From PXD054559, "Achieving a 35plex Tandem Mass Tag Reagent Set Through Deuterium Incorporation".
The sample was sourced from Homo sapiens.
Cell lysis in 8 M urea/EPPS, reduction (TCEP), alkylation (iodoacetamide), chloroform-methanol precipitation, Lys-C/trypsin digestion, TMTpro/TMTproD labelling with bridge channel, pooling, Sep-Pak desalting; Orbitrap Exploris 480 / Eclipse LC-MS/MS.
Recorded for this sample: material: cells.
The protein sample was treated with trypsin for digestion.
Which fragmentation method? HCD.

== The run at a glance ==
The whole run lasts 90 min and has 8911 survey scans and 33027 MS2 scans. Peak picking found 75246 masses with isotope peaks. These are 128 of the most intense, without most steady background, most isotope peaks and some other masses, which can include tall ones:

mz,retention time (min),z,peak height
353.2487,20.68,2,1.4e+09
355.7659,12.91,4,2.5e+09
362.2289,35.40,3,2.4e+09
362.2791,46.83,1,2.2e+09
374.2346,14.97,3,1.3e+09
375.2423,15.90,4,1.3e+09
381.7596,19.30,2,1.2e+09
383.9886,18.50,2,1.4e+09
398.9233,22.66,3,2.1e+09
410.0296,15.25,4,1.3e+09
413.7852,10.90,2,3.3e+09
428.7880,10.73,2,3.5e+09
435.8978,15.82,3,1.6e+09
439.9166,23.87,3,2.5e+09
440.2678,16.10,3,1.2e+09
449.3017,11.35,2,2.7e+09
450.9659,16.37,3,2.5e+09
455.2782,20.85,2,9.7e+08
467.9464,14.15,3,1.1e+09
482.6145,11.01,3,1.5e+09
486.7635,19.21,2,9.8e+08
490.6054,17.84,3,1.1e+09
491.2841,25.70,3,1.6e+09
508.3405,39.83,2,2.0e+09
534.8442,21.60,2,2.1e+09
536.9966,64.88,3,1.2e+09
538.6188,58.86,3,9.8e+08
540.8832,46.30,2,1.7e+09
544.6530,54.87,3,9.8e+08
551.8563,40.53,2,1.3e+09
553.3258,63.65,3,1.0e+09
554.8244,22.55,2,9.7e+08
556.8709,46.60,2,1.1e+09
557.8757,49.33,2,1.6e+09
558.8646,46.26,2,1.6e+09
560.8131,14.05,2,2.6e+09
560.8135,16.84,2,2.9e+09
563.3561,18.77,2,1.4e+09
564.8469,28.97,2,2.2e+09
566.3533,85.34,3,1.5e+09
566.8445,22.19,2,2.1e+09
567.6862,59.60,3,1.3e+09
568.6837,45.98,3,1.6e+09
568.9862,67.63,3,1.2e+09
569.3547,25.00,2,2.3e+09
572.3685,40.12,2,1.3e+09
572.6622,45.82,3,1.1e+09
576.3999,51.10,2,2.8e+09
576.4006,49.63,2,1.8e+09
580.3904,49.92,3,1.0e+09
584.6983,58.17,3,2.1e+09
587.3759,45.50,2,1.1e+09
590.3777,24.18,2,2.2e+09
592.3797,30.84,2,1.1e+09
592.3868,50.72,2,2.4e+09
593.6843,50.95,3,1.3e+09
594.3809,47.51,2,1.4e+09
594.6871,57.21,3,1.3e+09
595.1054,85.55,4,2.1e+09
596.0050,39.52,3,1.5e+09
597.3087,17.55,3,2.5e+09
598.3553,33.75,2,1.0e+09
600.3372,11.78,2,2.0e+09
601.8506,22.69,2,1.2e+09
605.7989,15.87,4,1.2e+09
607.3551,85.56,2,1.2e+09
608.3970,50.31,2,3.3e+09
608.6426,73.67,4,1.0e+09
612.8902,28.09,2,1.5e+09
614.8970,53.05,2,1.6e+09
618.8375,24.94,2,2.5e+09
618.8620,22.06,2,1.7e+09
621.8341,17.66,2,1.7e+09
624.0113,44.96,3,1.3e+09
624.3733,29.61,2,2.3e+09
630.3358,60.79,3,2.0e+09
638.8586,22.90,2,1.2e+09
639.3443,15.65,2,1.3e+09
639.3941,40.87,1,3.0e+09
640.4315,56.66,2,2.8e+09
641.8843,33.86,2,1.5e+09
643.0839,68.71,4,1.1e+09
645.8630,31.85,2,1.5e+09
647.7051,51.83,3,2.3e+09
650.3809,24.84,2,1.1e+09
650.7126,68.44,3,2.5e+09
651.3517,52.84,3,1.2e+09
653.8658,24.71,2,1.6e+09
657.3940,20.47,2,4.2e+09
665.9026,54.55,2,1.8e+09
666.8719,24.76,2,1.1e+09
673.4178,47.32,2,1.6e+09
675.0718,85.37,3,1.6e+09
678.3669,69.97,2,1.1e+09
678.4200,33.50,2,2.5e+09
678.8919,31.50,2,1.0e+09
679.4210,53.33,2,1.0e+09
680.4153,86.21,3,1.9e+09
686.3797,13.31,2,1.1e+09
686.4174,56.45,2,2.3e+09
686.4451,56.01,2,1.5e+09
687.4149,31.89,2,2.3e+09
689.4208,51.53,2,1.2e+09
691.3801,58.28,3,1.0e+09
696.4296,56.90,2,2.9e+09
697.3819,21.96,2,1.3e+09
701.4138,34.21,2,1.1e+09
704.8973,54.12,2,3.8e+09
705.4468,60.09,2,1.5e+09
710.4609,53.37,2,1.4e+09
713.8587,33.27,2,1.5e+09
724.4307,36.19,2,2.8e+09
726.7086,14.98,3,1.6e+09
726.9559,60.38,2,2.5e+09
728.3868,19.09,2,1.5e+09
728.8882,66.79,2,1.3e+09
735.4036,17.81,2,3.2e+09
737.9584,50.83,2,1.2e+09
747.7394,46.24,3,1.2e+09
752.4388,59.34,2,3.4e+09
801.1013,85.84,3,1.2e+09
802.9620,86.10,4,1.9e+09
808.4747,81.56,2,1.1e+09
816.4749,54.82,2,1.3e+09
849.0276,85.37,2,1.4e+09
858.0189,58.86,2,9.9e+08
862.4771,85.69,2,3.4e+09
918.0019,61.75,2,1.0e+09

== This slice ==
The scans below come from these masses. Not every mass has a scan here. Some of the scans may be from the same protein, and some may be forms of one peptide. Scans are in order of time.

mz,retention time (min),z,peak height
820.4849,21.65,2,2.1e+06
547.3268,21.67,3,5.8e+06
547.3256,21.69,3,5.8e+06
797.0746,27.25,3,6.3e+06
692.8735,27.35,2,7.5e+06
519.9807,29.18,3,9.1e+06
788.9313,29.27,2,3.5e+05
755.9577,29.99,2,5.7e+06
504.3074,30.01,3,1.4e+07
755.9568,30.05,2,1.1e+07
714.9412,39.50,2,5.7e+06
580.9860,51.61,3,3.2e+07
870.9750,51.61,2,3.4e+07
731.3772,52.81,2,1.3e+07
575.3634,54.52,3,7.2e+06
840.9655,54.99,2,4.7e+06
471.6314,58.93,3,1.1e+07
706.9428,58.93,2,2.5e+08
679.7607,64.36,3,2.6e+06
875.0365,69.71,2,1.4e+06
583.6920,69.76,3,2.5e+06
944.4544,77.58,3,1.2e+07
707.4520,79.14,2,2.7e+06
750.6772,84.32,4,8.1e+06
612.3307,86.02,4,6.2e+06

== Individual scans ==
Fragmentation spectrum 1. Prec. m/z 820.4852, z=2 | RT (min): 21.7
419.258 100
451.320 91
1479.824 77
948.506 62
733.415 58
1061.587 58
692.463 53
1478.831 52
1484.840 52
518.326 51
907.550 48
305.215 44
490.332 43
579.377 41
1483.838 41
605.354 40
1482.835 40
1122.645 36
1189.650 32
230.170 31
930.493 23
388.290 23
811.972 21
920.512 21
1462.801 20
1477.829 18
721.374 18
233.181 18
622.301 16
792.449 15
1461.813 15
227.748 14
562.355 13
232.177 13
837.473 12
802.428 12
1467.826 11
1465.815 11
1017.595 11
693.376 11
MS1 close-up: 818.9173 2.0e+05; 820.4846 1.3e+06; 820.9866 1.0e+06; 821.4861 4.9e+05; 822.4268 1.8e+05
Top hit: (+304.21)-NVSQSQLQK(+304.21)
Assignment confidence: 99%
Annotated peaks:
305.215	whole tag
419.258	b1
451.320	y1
490.332	a2
518.326	b2
562.355	y2-NH3
579.377	y2
605.354	b3
692.463	y3
733.415	b4
811.972	precursor-NH3^2
907.550	y5
920.512	a6
930.493	b6-H2O
948.506	b6
1017.595	y6-H2O
1061.587	b7
1122.645	y7
1189.650	b8

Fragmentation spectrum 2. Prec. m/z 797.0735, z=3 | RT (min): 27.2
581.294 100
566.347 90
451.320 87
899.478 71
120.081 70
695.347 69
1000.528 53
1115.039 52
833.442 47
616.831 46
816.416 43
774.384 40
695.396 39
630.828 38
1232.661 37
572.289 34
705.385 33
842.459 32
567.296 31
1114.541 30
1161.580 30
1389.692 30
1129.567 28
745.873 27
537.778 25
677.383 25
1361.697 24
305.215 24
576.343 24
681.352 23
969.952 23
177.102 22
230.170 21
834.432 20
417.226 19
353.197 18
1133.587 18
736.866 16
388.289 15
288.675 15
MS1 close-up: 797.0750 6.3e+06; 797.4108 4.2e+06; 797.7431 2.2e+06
Top hit: (+304.21)-RDEQPSGSVETGFEDK(+304.21)
Assignment confidence: 99%
Annotated peaks:
120.081	imm F
288.675	b2^2
305.215	whole tag
353.197	b3^2
417.226	b4^2
451.320	y1
537.778	b7^2
566.347	y2
572.289	b8-H2O^2
576.343	b2
581.294	b8^2
630.828	b9^2
677.383	a3
695.347	b10^2
695.396	y3
705.385	b3
736.866	b11-H2O^2
745.873	b11^2
774.384	b12^2
816.416	b4-NH3
833.442	b4
842.459	y4
899.478	y5
969.952	b15^2
1000.528	y6
1129.567	y7
1133.587	a8
1161.580	b8
1361.697	a10
1389.692	b10

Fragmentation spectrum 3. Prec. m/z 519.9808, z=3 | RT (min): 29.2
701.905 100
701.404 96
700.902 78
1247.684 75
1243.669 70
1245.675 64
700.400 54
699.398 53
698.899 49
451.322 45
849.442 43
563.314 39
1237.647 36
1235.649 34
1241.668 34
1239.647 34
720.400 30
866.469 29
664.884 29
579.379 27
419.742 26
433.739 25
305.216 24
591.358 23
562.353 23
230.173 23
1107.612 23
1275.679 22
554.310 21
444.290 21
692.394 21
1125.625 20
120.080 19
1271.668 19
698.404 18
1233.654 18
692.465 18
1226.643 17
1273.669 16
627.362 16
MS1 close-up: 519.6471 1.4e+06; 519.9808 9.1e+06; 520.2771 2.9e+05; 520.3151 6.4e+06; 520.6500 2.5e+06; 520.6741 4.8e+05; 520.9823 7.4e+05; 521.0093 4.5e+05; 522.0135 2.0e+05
Top hit: (+304.21)-RFEELQK(+304.21)
Assignment confidence: 95%
Annotated peaks:
120.080	imm F
305.216	whole tag
433.739	b4^2
451.322	y1
554.310	b6^2
562.353	y2-NH3
579.379	y2
591.358	b2-NH3
692.465	y3
720.400	b3-NH3
849.442	b4-NH3
866.469	b4
1107.612	b6

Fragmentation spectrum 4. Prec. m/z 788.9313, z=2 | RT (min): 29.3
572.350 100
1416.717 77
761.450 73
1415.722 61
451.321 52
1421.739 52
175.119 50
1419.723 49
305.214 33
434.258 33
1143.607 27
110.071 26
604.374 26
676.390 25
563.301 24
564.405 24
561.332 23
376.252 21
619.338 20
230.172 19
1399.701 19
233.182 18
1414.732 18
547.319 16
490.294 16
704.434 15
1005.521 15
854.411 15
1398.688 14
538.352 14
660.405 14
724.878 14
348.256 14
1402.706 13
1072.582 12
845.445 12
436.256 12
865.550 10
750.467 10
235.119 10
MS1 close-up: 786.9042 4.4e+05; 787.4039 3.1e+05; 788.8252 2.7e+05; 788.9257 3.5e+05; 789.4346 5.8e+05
Top hit: (+304.21)-EANLGTDAGVAVR
Assignment confidence: 75%
Competing matches: anything else - 25%
Annotated peaks:
175.119	y1
305.214	whole tag
434.258	b1
563.301	y12-H2O^2
572.350	y6
619.338	b3
845.445	y9
1005.521	b7
1072.582	y11
1143.607	y12

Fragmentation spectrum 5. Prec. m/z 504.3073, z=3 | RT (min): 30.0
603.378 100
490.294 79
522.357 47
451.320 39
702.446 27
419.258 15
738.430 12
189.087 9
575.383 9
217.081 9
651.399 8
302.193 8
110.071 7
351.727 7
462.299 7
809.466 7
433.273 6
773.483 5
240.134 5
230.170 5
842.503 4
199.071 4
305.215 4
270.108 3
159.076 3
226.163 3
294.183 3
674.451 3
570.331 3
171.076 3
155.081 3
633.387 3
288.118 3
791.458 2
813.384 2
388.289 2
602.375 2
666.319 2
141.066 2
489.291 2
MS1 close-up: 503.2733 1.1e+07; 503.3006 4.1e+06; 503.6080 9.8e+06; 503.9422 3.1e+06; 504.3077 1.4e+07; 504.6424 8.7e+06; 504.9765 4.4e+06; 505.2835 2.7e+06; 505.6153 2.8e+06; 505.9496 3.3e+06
Top hit: (+304.21)-NALVASEAK(+304.21)
Assignment confidence: 99%
Annotated peaks:
141.066	internal-AS-H2O
159.076	internal-AS
189.087	internal-SE-CO
199.071	internal-SE-H2O
217.081	internal-SE
226.163	y1^2
270.108	internal-ASE-H2O
288.118	internal-ASE
305.215	whole tag
419.258	b1
451.320	y1
462.299	a2
490.294	b2
522.357	y2
575.383	a3
603.378	b3
633.387	y3-H2O
651.399	y3
674.451	a4
702.446	b4
738.430	y4
773.483	b5
791.458	y5-H2O
809.466	y5
842.503	b6-H2O

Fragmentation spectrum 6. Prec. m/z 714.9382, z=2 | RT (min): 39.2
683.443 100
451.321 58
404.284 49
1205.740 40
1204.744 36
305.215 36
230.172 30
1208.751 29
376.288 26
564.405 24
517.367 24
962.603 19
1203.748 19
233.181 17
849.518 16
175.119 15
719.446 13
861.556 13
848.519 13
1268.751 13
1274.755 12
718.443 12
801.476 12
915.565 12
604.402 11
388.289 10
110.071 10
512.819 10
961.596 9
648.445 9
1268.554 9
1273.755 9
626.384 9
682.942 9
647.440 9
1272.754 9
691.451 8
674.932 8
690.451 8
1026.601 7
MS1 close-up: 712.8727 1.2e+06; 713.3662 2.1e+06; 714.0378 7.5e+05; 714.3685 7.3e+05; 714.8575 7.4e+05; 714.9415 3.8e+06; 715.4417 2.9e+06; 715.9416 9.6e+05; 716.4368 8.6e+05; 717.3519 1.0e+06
Top hit: (+304.21)-VLSNM(+15.99)IK(+304.21)
Assignment confidence: 99%
Annotated peaks:
305.215	whole tag
376.288	a1
404.284	b1
451.321	y1
517.367	b2
564.405	y2
604.402	b3
647.440	y3-CH4SO
682.942	precursor-CH4SO^2
690.451	a4
718.443	b4
801.476	b5-CH4SO
848.519	y5-CH4SO
961.596	y6-CH4SO

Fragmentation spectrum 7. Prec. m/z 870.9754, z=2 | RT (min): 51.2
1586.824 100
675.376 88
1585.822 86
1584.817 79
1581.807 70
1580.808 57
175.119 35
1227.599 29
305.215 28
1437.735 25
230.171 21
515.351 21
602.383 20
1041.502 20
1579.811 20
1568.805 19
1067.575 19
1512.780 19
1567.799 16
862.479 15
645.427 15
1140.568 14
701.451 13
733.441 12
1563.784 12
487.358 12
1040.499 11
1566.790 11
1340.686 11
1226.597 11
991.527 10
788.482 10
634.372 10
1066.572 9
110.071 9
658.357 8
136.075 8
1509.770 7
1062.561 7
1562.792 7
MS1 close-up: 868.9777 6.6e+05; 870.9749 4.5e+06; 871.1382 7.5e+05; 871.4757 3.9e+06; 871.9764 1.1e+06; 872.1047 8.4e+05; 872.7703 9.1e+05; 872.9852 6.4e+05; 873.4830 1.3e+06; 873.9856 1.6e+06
Top hit: (+304.21)-PLSVSYDQATSLR
Assignment confidence: 99%
Annotated peaks:
136.075	imm Y
175.119	y1
305.215	whole tag
487.358	a2
515.351	b2
602.383	b3
675.376	y6
701.451	b4
788.482	b5
1040.499	y9
1066.572	b7
1226.597	y11

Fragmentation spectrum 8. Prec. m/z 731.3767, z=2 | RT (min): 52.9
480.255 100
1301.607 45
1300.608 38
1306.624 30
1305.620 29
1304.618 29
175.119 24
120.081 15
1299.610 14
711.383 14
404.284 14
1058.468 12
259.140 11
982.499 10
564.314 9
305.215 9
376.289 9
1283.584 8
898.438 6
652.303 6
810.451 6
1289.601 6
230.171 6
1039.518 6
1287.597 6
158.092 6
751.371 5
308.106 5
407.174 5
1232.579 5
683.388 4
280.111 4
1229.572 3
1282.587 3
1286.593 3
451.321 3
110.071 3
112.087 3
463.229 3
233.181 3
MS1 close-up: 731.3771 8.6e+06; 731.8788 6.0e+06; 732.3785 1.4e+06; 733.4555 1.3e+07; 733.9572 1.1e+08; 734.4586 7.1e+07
Top hit: (+304.21)-VC(+57.02)FVGDGFTR
Assignment confidence: 99%
Annotated peaks:
112.087	imm R-NH3
120.081	imm F
158.092	y1-NH3
175.119	y1
259.140	y2-NH3
280.111	internal-C(+57.02)F-CO
305.215	whole tag
308.106	internal-C(+57.02)F
376.289	a1
404.284	b1
407.174	internal-C(+57.02)FV
463.229	y4-NH3
480.255	y4
564.314	b2
652.303	y6
683.388	a3
711.383	b3
751.371	y7
810.451	b4
898.438	y8
982.499	b6
1039.518	b7
1058.468	y9

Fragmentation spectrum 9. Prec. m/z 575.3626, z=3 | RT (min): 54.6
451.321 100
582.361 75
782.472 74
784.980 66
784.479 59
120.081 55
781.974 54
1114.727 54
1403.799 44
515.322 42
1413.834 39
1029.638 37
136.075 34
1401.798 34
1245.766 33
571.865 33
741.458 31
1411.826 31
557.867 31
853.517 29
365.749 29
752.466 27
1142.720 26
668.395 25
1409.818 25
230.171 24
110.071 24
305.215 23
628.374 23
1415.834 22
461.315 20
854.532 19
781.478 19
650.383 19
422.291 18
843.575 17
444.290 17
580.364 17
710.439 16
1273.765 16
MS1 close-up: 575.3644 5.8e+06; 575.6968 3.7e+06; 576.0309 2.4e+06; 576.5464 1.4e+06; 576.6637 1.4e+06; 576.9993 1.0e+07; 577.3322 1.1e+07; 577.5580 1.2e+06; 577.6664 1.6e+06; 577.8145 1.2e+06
Top hit: (+304.21)-RPSLITGIMK(+304.21)
Assignment confidence: 99%
Annotated peaks:
305.215	whole tag
451.321	y1
461.315	b1
515.322	b7^2
571.865	b8^2
582.361	y2
628.374	b3-NH3
741.458	b4-NH3
752.466	y4
853.517	y5
1029.638	b7
1114.727	a8
1142.720	b8
1245.766	y9-H2O
1273.765	b9

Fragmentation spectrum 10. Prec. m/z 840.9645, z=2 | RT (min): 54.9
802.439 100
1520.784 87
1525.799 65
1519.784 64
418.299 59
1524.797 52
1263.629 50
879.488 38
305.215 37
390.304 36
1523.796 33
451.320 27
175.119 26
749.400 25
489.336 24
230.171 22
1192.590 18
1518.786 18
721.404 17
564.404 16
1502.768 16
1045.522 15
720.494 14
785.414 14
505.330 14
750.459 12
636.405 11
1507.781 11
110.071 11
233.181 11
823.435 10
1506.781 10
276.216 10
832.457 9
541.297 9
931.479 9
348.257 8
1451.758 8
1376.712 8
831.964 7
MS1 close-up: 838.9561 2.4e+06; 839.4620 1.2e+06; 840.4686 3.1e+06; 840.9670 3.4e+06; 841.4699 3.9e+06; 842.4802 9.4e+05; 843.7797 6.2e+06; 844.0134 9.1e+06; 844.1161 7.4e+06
Top hit: (+304.21)-IAFNEPGSSLVSR
Assignment confidence: 99%
Annotated peaks:
175.119	y1
305.215	whole tag
390.304	a1
418.299	b1
489.336	b2
541.297	internal-PGSSLV
636.405	b3
750.459	b4
785.414	y8-NH3
802.439	y8
831.964	precursor-H2O^2
832.457	precursor-NH3^2
879.488	b5
931.479	y9
1045.522	y10
1192.590	y11
1263.629	y12

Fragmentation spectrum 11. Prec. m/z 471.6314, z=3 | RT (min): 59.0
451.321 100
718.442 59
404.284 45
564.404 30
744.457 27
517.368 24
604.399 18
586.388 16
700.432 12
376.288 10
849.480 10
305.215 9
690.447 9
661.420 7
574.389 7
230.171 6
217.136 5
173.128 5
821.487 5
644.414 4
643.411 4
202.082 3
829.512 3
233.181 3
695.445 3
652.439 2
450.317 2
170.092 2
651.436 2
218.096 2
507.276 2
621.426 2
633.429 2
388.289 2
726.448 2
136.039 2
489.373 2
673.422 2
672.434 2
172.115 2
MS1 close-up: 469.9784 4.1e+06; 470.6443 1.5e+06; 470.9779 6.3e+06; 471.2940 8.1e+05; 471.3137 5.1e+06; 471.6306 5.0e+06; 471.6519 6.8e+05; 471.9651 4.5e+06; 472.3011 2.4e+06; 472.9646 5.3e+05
Compared with scan 6, the neutral mass is about 15.99 Da lighter. The peaks in common include that scan's b1, b2, b3, b4, y1 and y2.
Top hit: (+304.21)-VLSNMIK(+304.21)
Assignment confidence: 99%
Annotated peaks:
202.082	internal-SN
305.215	whole tag
376.288	a1
404.284	b1
451.321	y1
489.373	a2
517.368	b2
564.404	y2
586.388	b3-H2O
604.399	b3
690.447	a4
695.445	y3
700.432	b4-H2O
718.442	b4
821.487	a5
849.480	b5

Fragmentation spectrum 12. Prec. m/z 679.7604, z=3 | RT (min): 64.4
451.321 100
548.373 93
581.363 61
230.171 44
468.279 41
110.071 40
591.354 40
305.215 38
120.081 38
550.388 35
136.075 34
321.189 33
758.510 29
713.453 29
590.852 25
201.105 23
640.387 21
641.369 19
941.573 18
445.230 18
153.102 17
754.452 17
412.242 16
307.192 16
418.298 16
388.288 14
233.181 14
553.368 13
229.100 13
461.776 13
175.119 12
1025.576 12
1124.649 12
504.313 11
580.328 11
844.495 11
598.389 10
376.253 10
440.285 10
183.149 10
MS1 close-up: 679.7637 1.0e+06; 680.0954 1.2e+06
Top hit: (+304.21)-AGK(+304.21)WEVPLPK(+304.21)
Assignment confidence: 99%
Annotated peaks:
305.215	whole tag
376.253	b1
451.321	y1
548.373	y2
590.852	b5^2
640.387	b6^2
758.510	y4

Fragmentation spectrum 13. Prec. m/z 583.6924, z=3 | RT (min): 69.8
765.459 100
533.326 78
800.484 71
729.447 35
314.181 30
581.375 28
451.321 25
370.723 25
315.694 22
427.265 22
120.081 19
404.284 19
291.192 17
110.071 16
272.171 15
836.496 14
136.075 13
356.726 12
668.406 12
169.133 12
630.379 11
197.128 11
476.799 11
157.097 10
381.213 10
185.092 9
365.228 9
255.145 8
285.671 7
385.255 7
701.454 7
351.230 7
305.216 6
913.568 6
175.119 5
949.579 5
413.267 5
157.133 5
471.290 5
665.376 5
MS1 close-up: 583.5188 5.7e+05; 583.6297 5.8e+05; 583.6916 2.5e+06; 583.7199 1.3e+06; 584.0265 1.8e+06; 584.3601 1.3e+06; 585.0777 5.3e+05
Top hit: (+304.21)-VEPVALAPSPVIPR
Assignment confidence: 99%
Annotated peaks:
157.097	internal-PS-CO
169.133	internal-PV-CO
175.119	y1
185.092	internal-PS
197.128	internal-PV
255.145	y2-NH3
272.171	y2
291.192	y5^2
305.216	whole tag
381.213	internal-PSPV
385.255	y3
404.284	b1
533.326	b2
581.375	y5
630.379	b3
668.406	y6
701.454	a4
729.447	b4
765.459	y7
800.484	b5
836.496	y8
913.568	b6
949.579	y9

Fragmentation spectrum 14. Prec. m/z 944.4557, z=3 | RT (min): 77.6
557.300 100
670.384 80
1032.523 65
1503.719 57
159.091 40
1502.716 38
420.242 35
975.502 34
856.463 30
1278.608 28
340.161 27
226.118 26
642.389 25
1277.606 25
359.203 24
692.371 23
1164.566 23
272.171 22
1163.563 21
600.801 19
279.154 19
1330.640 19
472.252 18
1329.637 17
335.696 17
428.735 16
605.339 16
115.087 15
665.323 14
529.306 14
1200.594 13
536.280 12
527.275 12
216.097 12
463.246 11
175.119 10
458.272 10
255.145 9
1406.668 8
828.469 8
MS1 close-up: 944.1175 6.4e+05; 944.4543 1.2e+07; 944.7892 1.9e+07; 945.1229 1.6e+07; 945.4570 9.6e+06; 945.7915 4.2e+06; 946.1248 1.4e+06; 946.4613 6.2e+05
Top hit: (+304.21)-DHIWSQEEPQNMGPWSFVSPR
Assignment confidence: 99%
Annotated peaks:
159.091	imm W
175.119	y1
216.097	internal-SQ
226.118	internal-PQ
255.145	y2-NH3
272.171	y2
279.154	b2^2
335.696	b3^2
340.161	internal-PQN
359.203	y3
420.242	b1
428.735	b4^2
458.272	y4
463.246	b5-H2O^2
472.252	b5^2
527.275	b6-H2O^2
529.306	a2
536.280	b6^2
557.300	b2
600.801	b7^2
605.339	y5
642.389	a3
665.323	b8^2
670.384	b3
692.371	y6
828.469	a4
856.463	b4
975.502	y8
1032.523	y9
1163.563	y10
1164.566	y10 isotope
1200.594	b7
1277.606	y11
1278.608	y11 isotope
1329.637	b8
1330.640	b8 isotope
1502.716	y13
1503.719	y13 isotope

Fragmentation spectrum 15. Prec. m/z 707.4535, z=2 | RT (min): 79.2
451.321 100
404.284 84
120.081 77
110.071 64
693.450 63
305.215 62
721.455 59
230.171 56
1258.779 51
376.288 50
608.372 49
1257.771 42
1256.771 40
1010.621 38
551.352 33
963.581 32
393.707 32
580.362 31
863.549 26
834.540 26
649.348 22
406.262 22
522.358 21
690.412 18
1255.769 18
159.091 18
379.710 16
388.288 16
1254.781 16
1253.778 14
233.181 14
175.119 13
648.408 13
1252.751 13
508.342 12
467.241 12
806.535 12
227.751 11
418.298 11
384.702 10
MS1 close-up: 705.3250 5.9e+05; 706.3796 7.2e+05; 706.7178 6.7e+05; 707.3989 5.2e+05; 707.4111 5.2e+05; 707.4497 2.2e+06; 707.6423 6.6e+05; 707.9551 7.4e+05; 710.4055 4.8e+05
Top hit: (+304.21)-VFGILEK(+304.21)
Assignment confidence: 99%
Annotated peaks:
120.081	imm F
305.215	whole tag
376.288	a1
404.284	b1
451.321	y1
551.352	b2
580.362	y2
608.372	b3
693.450	y3
721.455	b4
806.535	y4
834.540	b5
863.549	y5
963.581	b6
1010.621	y6

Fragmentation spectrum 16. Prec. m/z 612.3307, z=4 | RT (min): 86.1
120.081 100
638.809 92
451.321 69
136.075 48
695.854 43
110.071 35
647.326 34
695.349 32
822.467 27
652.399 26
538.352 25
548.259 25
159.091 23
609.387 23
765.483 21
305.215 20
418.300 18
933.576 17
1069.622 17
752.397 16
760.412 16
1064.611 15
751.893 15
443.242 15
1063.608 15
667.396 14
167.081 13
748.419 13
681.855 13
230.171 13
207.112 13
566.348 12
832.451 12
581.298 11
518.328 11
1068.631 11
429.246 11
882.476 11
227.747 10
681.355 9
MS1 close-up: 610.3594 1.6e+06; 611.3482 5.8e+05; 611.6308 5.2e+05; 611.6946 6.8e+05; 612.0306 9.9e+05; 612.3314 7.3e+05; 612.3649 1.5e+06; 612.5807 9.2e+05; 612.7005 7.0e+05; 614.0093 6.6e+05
Top hit: (+304.21)-GELSGHFEDLLLAIVNC(+57.02)VR
Assignment confidence: 99%
Annotated peaks:
110.071	imm H
120.081	imm F
305.215	whole tag
443.242	b6^2
548.259	y4
581.298	b8^2
638.809	b9^2
647.326	y5
695.349	b10^2
695.854	b10^2 isotope
748.419	b5
751.893	b11^2
752.397	b11^2 isotope
760.412	y6

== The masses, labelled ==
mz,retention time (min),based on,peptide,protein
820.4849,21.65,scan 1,(+304.21)-NVSQSQLQK(+304.21),MTPAP
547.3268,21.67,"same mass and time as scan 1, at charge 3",(+304.21)-NVSQSQLQK(+304.21),MTPAP
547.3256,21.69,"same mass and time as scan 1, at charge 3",(+304.21)-NVSQSQLQK(+304.21),MTPAP
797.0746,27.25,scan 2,(+304.21)-RDEQPSGSVETGFEDK(+304.21),MTPAP
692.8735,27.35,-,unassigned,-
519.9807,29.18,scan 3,(+304.21)-RFEELQK(+304.21),DHTKD1
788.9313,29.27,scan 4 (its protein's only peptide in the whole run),(+304.21)-EANLGTDAGVAVR (uncertain),"EARS2, if the peptide is right (rests on one peptide)"
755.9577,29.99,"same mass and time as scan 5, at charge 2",(+304.21)-NALVASEAK(+304.21),GIT2
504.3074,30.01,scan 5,(+304.21)-NALVASEAK(+304.21),GIT2
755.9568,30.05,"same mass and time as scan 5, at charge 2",(+304.21)-NALVASEAK(+304.21),GIT2
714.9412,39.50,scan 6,(+304.21)-VLSNM(+15.99)IK(+304.21),NSA2
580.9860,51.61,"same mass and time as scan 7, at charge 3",(+304.21)-PLSVSYDQATSLR,CA2
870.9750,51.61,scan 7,(+304.21)-PLSVSYDQATSLR,CA2
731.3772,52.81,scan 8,(+304.21)-VC(+57.02)FVGDGFTR,NSA2
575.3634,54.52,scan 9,(+304.21)-RPSLITGIMK(+304.21),GSTK1
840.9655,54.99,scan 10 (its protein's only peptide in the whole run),(+304.21)-IAFNEPGSSLVSR,GNPDA1 (or a close relative) (rests on one peptide)
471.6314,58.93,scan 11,(+304.21)-VLSNMIK(+304.21),NSA2
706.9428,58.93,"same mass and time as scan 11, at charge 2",(+304.21)-VLSNMIK(+304.21),NSA2
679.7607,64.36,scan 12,(+304.21)-AGK(+304.21)WEVPLPK(+304.21),NSA2
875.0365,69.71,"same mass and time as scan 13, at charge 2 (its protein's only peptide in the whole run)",(+304.21)-VEPVALAPSPVIPR,TAF3 (rests on one peptide)
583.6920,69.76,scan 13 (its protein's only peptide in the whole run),(+304.21)-VEPVALAPSPVIPR,TAF3 (rests on one peptide)
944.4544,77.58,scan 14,(+304.21)-DHIWSQEEPQNMGPWSFVSPR,DHTKD1
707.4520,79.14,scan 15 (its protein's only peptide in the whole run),(+304.21)-VFGILEK(+304.21),ABCA3 (rests on one peptide)
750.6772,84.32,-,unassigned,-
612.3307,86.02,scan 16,(+304.21)-GELSGHFEDLLLAIVNC(+57.02)VR,ANXA3

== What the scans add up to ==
- Scans 1 and 2: 2 peptides of Poly(A) RNA polymerase, mitochondrial (MTPAP, Q9NVV4). These scans cover residues 42-57 and 489-497 of its 582 residues.
- Scans 3 and 14: 2 peptides of 2-oxoadipate dehydrogenase complex component E1 (DHTKD1, Q96HY7). These scans cover residues 149-155 and 858-878 of its 919 residues.
- Scans 6, 8, 11 and 12: 3 peptides of Ribosome biogenesis protein NSA2 homolog (NSA2, O95478). These scans cover residues 101-107, 114-123 and 153-162 of its 260 residues.